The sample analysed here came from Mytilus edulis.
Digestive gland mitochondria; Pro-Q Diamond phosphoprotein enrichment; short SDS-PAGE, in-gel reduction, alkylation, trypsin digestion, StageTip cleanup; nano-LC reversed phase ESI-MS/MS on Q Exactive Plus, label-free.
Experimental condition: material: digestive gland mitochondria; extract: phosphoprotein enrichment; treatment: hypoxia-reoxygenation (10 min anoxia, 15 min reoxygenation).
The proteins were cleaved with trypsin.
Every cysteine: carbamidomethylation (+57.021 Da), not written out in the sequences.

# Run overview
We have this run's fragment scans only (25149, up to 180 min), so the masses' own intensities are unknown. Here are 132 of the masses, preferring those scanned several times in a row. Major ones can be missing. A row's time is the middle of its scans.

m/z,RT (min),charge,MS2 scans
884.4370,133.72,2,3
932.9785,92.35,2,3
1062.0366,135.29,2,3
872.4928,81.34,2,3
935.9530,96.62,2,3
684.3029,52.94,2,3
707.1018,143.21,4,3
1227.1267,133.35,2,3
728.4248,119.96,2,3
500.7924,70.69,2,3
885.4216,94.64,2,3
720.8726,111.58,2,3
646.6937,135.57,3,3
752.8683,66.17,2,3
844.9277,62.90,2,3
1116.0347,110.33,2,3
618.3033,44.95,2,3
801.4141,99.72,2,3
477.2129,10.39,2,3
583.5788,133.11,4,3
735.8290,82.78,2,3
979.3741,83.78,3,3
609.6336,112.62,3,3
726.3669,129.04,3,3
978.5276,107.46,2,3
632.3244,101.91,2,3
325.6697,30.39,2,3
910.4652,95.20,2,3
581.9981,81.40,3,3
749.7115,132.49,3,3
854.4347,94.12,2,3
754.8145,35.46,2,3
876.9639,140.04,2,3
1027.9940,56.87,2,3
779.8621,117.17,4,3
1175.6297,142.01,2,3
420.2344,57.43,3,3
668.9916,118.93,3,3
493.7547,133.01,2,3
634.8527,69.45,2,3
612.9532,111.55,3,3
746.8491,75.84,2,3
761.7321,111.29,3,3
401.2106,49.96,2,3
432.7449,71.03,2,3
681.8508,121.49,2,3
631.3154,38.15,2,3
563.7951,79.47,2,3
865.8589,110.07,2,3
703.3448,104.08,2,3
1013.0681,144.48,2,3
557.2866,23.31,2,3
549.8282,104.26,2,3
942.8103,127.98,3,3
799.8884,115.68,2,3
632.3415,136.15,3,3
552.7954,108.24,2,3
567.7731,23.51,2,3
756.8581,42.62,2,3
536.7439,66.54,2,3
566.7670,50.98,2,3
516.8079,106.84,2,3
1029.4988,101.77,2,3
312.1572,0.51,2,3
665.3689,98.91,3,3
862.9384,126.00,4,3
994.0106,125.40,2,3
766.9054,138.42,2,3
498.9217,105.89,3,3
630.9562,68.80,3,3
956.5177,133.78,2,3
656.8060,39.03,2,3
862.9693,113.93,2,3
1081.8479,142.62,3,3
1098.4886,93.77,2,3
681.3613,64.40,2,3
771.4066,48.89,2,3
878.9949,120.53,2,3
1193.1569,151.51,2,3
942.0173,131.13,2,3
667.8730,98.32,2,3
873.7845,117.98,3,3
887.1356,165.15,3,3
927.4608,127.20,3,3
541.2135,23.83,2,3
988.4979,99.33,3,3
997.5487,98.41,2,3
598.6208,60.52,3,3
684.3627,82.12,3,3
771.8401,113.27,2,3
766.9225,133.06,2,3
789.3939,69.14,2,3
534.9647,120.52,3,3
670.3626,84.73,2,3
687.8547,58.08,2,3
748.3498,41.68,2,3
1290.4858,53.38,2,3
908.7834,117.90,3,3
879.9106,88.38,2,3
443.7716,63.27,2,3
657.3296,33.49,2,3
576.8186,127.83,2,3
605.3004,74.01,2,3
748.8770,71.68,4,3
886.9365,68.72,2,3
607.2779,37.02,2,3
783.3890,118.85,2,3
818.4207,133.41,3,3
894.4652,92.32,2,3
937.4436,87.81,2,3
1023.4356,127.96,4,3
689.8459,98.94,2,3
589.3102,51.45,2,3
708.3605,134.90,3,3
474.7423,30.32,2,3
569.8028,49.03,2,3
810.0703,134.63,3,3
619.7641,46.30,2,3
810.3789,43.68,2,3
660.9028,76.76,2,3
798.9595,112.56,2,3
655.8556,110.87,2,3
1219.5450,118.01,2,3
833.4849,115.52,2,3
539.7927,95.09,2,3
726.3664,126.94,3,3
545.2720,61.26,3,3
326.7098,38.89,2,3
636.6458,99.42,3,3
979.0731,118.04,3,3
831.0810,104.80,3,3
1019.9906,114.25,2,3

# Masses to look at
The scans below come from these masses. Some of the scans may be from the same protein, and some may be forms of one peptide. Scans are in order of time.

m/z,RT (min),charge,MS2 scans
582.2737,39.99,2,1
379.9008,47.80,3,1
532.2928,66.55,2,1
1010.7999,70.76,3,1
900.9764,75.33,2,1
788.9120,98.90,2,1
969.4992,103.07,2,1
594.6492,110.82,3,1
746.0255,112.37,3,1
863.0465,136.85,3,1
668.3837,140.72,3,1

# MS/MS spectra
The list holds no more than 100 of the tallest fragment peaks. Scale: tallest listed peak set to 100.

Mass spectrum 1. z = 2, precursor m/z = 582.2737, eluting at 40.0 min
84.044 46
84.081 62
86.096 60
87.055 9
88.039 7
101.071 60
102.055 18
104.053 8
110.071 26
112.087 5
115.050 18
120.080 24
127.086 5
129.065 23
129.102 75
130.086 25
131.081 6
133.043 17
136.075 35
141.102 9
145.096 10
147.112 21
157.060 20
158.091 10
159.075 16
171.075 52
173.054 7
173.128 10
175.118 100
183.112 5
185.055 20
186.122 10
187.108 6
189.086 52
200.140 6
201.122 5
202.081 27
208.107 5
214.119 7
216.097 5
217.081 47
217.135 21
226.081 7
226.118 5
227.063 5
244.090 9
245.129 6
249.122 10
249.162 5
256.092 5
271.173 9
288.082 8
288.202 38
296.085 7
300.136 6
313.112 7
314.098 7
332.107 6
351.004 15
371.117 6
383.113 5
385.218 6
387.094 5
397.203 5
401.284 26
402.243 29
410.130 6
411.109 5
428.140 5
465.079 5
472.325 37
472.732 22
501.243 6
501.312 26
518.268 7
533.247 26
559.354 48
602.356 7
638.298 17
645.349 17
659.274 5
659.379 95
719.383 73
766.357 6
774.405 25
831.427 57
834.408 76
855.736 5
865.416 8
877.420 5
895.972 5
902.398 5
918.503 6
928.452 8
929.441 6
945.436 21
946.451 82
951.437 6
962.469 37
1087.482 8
Shortlist:
1) SNQDCSALIR (90%)
From: LolA-like domain-containing protein (MEDL_39701, A0A8S3T7C5)
Annotated peaks: immonium Q-NH3 84.044, immonium L/I 86.096, immonium N 87.055, immonium D 88.039, immonium Q 101.071, immonium R-NH3 112.087, immonium C(cam) 133.043, y_1-NH3 158.091, y_1 175.118, b_2-NH3 185.055, b_2 202.081, y_2-NH3 271.173, y_2 288.202, b_3-NH3 313.112, y_3 401.284, b_4-NH3 428.140, y_4 472.325, y_8-H2O++ 472.732, y_5 559.354, y_6 719.383, y_7 834.408, y_8-NH3 945.436, y_8 962.469

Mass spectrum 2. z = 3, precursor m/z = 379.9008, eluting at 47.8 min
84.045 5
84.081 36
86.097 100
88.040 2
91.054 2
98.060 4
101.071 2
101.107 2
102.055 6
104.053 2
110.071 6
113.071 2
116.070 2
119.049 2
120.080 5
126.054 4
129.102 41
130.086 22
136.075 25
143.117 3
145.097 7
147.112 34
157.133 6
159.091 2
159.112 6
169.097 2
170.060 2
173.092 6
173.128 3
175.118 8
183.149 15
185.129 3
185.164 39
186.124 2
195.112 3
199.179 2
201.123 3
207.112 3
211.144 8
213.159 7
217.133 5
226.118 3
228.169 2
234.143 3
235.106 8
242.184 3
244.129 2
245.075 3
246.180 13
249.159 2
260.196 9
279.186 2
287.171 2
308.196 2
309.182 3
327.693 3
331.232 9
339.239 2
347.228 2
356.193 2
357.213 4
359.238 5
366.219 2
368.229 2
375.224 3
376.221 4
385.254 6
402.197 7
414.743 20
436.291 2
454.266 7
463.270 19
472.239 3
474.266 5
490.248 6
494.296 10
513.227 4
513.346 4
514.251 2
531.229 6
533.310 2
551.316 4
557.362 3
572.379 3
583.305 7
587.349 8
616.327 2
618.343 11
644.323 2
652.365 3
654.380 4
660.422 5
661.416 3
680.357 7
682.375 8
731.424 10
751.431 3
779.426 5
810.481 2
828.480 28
Shortlist:
1) VLPPLKDEVK (99%)
From: Synembryn-A (MEDL_45768, A0A8S3TNJ0)
Annotated peaks: immonium E-H2O 84.045, immonium K-NH3 84.081, immonium L/I 86.097, immonium D 88.040, immonium K 101.107, immonium E 102.055, y_1-H2O 129.102, y_1-NH3 130.086, y_1 147.112, int LP-CO 183.149, a_2 185.164, int PP 195.112, int LP 211.144, b_2 213.159, y_2-H2O 228.169, int LK 242.184, int KD 244.129, int DE 245.075, y_2 246.180, int LPP 308.196, y_8+++ 309.182, int PLK 339.239, y_3-H2O 357.213, y_6++ 366.219, y_3 375.224, y_7++ 414.743, int PPLK 436.291, y_8-H2O++ 454.266, y_8++ 463.270, y_4-H2O 472.239, y_4 490.248, int PPLKD 551.316, int PLKDE 583.305, y_5 618.343, int PPLKDE 680.357, int PLKDEV 682.375, y_6 731.424, y_7 828.480

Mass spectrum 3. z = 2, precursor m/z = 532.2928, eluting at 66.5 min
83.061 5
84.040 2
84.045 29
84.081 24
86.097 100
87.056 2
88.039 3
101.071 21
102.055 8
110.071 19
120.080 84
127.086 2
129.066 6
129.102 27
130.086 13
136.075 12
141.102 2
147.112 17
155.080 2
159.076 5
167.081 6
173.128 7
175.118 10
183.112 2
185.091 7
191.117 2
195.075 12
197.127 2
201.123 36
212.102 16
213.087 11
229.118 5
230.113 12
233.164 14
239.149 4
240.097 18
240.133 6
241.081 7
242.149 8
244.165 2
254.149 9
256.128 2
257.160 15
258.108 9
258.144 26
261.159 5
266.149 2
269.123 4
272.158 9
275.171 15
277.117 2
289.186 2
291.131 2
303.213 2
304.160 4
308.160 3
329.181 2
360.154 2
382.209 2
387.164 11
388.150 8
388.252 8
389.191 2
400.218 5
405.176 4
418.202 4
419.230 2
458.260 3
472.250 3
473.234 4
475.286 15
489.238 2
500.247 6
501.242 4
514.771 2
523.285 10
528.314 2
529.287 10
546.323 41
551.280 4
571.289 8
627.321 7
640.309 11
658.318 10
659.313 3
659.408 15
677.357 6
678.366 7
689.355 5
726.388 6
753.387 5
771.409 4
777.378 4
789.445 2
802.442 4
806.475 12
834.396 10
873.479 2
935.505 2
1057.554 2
Shortlist:
1) QEFIASLQK (99%)
From: Synembryn-A (MEDL_45768, A0A8S3TNJ0)
Annotated peaks: immonium E-H2O 84.045, immonium K-NH3 84.081, immonium L/I 86.097, a_1 101.071, immonium E 102.055, immonium F 120.080, y_1-H2O 129.102, y_1-NH3 130.086, y_1 147.112, int AS 159.076, int SL-CO 173.128, int SL-H2O 183.112, int SL 201.123, a_2 230.113, int FI-CO 233.164, b_2-H2O 240.097, b_2-NH3 241.081, int LQ 242.149, int IAS-H2O 254.149, y_2-H2O 257.160, b_2 258.108, y_2-NH3 258.144, int FI 261.159, int IAS 272.158, y_2 275.171, int EF 277.117, int SLQ 329.181, b_3-H2O 387.164, b_3-NH3 388.150, y_3 388.252, int ASLQ 400.218, b_3 405.176, int FIAS 419.230, y_4-NH3 458.260, y_4 475.286, b_4-H2O 500.247, p-H2O++ 523.285, y_5-H2O 528.314, y_5 546.323, b_5-H2O 571.289, b_6-H2O 658.318, y_6 659.408, b_7-H2O 771.409, y_7-NH3 789.445, y_7 806.475

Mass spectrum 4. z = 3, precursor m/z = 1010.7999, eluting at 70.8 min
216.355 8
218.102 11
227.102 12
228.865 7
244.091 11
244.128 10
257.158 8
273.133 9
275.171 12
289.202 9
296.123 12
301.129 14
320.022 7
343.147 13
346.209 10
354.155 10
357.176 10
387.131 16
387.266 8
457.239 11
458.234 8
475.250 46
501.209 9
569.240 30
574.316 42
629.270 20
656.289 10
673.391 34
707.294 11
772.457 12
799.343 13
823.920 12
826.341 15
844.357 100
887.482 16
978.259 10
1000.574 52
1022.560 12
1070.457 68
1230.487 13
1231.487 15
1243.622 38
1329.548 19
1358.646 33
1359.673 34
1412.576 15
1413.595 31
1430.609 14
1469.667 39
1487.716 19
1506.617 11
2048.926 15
Shortlist:
1) HYAEQTNPECVTIQDGGNQDVVVEAQK at M+1 (80%)
2) HYAEQTNPECVTIQ(+0.98)DGGNQDVVVEAQK (15%)
The extra dalton could be deamidation or an isotope peak.
From: Synembryn-A (MEDL_45768, A0A8S3TNJ0)
Annotated peaks (first sequence): int PE 227.102, int QD 244.091, a_2 273.133, y_2 275.171, b_2 301.129, y_3 346.209, b_3-H2O 354.155, int IQD 357.176, int PEC 387.131, y_4-H2O 457.239, y_4 475.250, b_4 501.209, y_5 574.316, b_5 629.270, y_6 673.391, b_12-NH3++ 707.294, y_7 772.457, b_7-H2O 826.341, b_7 844.357, y_8 887.482, b_9 1070.457, b_10 1230.487, b_10 iso1 1231.487, y_12 1243.622, b_11 1329.548, y_13 1358.646, b_12-H2O 1412.576, b_12-NH3 1413.595, b_12 1430.609, y_14-NH3 1469.667

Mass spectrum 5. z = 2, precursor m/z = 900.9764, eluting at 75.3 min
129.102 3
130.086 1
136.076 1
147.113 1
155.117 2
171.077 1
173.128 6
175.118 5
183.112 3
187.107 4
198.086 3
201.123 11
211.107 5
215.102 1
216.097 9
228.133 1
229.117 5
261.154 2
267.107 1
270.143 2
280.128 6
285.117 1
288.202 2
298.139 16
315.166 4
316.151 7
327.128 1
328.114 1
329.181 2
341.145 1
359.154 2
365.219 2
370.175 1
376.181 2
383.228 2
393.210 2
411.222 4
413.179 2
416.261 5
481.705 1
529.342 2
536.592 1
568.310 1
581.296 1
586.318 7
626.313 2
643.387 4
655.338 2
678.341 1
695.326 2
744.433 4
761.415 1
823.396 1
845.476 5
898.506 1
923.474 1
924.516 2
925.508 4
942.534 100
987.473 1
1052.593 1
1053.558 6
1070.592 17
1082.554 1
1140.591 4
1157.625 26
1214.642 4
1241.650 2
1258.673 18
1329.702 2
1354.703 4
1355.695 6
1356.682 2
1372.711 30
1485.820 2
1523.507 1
Shortlist:
1) EVSINTSQPTTNIQIR (99%)
From: SHP1 (MEDL_49319, A0A8S3TZW6)
Annotated peaks: y_1 175.118, int VS 187.107, int NT-H2O 198.086, a_2 201.123, b_2-H2O 211.107, int NT 216.097, int IN 228.133, b_2 229.117, y_2 288.202, b_3-H2O 298.139, int SIN 315.166, b_3 316.151, int INT 329.181, b_4-H2O 411.222, y_3 416.261, y_4 529.342, b_6-H2O 626.313, y_5 643.387, int PTTNIQ 655.338, y_12-NH3++ 678.341, y_6 744.433, y_7 845.476, y_8-H2O 924.516, y_8-NH3 925.508, y_8 942.534, y_9-NH3 1053.558, y_9 1070.592, y_10-NH3 1140.591, y_10 1157.625, y_11-NH3 1241.650, y_11 1258.673, y_12-H2O 1354.703, y_12-NH3 1355.695, y_12 1372.711

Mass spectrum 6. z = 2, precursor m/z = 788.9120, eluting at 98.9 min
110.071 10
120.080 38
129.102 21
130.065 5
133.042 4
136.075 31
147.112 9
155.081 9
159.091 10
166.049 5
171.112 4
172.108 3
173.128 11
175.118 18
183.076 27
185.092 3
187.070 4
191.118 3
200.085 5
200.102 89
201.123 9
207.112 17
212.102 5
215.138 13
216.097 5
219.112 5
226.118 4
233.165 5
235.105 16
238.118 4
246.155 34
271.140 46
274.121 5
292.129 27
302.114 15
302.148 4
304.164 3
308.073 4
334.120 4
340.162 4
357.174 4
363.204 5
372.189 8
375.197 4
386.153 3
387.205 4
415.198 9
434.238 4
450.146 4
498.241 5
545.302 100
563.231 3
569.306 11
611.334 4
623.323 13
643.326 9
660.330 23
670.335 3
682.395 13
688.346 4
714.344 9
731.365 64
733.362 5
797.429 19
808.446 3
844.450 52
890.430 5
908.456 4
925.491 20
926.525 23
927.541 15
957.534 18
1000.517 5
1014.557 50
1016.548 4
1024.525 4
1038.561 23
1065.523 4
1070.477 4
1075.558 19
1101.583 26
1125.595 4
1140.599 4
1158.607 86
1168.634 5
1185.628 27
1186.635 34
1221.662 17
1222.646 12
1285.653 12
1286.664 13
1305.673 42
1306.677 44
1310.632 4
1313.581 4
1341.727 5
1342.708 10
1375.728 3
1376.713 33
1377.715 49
Shortlist: unassigned

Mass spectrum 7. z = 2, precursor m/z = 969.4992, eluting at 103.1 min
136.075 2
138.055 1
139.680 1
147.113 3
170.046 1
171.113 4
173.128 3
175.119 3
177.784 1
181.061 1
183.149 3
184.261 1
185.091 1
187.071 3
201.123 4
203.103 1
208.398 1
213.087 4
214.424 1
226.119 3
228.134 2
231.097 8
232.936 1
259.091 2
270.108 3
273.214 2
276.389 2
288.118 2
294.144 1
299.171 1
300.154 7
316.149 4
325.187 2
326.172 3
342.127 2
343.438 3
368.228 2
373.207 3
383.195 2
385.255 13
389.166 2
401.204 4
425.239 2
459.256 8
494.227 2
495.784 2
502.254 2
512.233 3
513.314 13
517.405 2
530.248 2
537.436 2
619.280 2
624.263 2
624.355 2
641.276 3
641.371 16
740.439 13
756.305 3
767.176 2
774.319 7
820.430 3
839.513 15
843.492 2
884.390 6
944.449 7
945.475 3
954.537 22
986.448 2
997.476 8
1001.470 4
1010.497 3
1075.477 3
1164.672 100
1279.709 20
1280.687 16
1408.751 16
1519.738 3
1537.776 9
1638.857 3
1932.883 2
Shortlist:
1) LGETEEDPIDVVQGAPIR (99%)
From: SHP1 (MEDL_49319, A0A8S3TZW6)
Annotated peaks: b_2 171.113, y_1 175.119, int DP-CO 185.091, int GE 187.071, int ET-CO 203.103, int DP 213.087, int GAP 226.119, int VQ 228.134, int ET 231.097, int EE 259.091, int GET-H2O 270.108, int GET 288.118, b_3 300.154, int DPI 326.172, int EDP 342.127, y_3-NH3 368.228, a_4 373.207, b_4-H2O 383.195, y_3 385.255, b_4 401.204, int PIDV 425.239, a_5 502.254, b_5-H2O 512.233, y_5 513.314, b_5 530.248, y_6-NH3 624.355, b_6-H2O 641.276, y_6 641.371, y_7 740.439, b_7-H2O 756.305, b_7 774.319, y_8 839.513, y_9 954.537, y_11 1164.672, y_12 1279.709, y_13 1408.751, y_14 1537.776, y_15 1638.857

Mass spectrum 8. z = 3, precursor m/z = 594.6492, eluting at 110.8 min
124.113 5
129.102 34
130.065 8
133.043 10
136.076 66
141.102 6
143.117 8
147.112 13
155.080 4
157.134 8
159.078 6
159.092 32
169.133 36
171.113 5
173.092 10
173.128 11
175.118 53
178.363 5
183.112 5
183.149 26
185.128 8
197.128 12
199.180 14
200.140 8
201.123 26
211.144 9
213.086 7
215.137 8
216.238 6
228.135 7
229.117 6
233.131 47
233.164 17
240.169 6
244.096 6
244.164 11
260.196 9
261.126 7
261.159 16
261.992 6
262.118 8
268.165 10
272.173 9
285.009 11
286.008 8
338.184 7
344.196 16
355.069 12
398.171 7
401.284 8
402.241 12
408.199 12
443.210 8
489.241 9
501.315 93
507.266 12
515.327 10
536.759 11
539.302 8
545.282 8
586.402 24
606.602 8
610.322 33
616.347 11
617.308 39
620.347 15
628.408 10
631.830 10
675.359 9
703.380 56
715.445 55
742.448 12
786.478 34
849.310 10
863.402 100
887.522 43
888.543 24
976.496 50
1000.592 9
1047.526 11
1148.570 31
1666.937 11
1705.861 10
Shortlist:
1) M(+15.99)LFLLTALCSDTRPK (99%)
From: Synembryn-A (MEDL_45768, A0A8S3TNJ0)
Annotated peaks: y_1-H2O 129.102, immonium C(cam) 133.043, y_1 147.112, b_2-CH4SO 197.128, a_2 233.131, y_2 244.164, b_2 261.126, b_3-CH4SO 344.196, b_3 408.199, y_4 501.315, y_5 616.347, y_6 703.380, b_7-CH4SO 742.448, y_7 863.402, y_8 976.496, y_9 1047.526, y_10 1148.570

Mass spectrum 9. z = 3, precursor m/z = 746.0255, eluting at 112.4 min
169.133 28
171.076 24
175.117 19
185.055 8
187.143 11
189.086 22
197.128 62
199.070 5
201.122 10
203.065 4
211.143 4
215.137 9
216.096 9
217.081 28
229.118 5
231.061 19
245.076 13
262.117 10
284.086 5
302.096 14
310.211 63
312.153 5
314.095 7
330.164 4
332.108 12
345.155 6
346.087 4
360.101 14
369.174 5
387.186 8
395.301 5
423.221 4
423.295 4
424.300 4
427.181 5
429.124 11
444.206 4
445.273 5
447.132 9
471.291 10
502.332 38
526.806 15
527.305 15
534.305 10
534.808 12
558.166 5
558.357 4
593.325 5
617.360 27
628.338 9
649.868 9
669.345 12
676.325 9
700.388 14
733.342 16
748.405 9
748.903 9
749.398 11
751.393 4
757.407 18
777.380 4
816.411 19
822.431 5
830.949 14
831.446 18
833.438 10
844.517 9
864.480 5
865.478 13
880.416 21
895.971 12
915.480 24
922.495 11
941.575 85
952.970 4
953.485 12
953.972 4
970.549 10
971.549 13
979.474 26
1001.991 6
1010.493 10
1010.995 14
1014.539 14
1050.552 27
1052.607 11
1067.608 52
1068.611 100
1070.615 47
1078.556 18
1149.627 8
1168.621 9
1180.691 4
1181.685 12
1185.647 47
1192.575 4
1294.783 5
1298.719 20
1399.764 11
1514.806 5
Shortlist:
1) TDDDEFNTLDEPVKDTILR (99%)
From: Protein YIPF (MEDL_39269, A0A8S3SXK8)
Annotated peaks: y_1 175.117, a_2 189.086, b_2-H2O 199.070, b_2 217.081, int TLD-H2O 312.153, b_3-H2O 314.095, int TLD 330.164, b_3 332.108, int DDD 346.087, int DDE 360.101, b_4-H2O 429.124, int NTLD 444.206, b_4 447.132, y_8++ 471.291, y_4 502.332, y_9-H2O++ 526.806, y_9-NH3++ 527.305, b_5-H2O 558.166, y_10++ 593.325, y_5 617.360, y_11++ 649.868, y_12++ 700.388, y_13-H2O++ 748.405, y_13-NH3++ 748.903, y_13++ 757.407, y_14-NH3++ 822.431, y_14++ 830.949, y_14++ iso1 831.446, y_7 844.517, y_8 941.575, y_16++ 952.970, y_17-NH3++ 1001.991, y_17++ 1010.493, y_17++ iso1 1010.995, y_9-H2O 1052.607, y_9 1070.615, y_10-NH3 1168.621, y_10 1185.647, y_11 1298.719, y_12 1399.764

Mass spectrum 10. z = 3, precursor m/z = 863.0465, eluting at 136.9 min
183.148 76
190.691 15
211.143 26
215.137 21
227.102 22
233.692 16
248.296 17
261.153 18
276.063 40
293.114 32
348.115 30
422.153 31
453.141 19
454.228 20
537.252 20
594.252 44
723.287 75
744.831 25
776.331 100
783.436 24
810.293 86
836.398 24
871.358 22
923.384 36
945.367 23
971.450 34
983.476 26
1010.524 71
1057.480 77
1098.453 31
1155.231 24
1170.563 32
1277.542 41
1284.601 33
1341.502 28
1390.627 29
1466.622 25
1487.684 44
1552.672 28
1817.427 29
Shortlist:
1) DCYEELLIPLNEM(+15.99)DIEGM(+15.99)ENK (90%)
From: Synembryn-A (MEDL_45768, A0A8S3TNJ0)
Annotated peaks: y_2 261.153, b_2 276.063, int YEE 422.153, int CYE 453.141, int PLNE 454.228, y_5 594.252, y_6 723.287, y_13++ 776.331, b_6 810.293, y_7 836.398, b_7 923.384, y_9 1098.453, y_11 1341.502

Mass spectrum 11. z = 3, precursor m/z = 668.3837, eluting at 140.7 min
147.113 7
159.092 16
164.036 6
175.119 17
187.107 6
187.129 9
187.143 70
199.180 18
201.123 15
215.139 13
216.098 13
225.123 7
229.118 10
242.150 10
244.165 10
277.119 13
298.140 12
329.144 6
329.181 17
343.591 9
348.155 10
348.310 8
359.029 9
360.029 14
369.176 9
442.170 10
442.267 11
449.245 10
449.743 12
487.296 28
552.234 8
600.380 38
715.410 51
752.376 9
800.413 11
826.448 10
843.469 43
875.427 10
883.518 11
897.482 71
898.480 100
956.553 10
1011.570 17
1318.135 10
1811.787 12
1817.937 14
Shortlist:
1) LISQISQLYLQDILQAR at M+1 (98%)
From: LolA-like domain-containing protein (MEDL_39701, A0A8S3T7C5)
Annotated peaks: y_1 175.119, a_2 199.180, int ISQ 329.181, b_4 442.267, y_4 487.296, y_5 600.380, y_6 715.410, y_7-NH3 826.448, y_7 843.469, b_8 883.518, y_8 956.553

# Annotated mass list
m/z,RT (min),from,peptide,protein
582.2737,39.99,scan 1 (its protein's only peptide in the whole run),SNQDCSALIR,LolA-like domain-containing protein (A0A8S3T7C5) (rests on one peptide)
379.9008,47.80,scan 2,VLPPLKDEVK,Synembryn-A (A0A8S3TNJ0)
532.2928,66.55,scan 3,QEFIASLQK,Synembryn-A (A0A8S3TNJ0)
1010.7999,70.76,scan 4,HYAEQTNPECVTIQDGGNQDVVVEAQK at M+1 (uncertain),Synembryn-A (A0A8S3TNJ0)
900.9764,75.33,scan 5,EVSINTSQPTTNIQIR,SHP1 (A0A8S3TZW6)
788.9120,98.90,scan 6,unknown,-
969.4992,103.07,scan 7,LGETEEDPIDVVQGAPIR,SHP1 (A0A8S3TZW6)
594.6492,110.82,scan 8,M(+15.99)LFLLTALCSDTRPK,Synembryn-A (A0A8S3TNJ0)
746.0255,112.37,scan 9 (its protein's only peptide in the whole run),TDDDEFNTLDEPVKDTILR,Protein YIPF (A0A8S3SXK8) (rests on one peptide)
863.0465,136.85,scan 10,DCYEELLIPLNEM(+15.99)DIEGM(+15.99)ENK,Synembryn-A (A0A8S3TNJ0)
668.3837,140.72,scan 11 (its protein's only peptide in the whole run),LISQISQLYLQDILQAR at M+1,LolA-like domain-containing protein (A0A8S3T7C5) (rests on one peptide)

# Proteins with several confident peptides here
- Scans 1 and 11: 2 peptides of LolA-like domain-containing protein (MEDL_39701, A0A8S3T7C5). These scans cover residues 401-417 and 641-650 of its 714 residues.
- Scans 2, 3, 4, 8 and 10: 5 peptides of Synembryn-A (MEDL_45768, A0A8S3TNJ0). These scans cover residues 45-53, 102-128, 176-190, 292-312 and 371-380 of its 549 residues.
- Scans 5 and 7: 2 peptides of SHP1 (MEDL_49319, A0A8S3TZW6). These scans cover residues 163-180 and 292-307 of its 376 residues.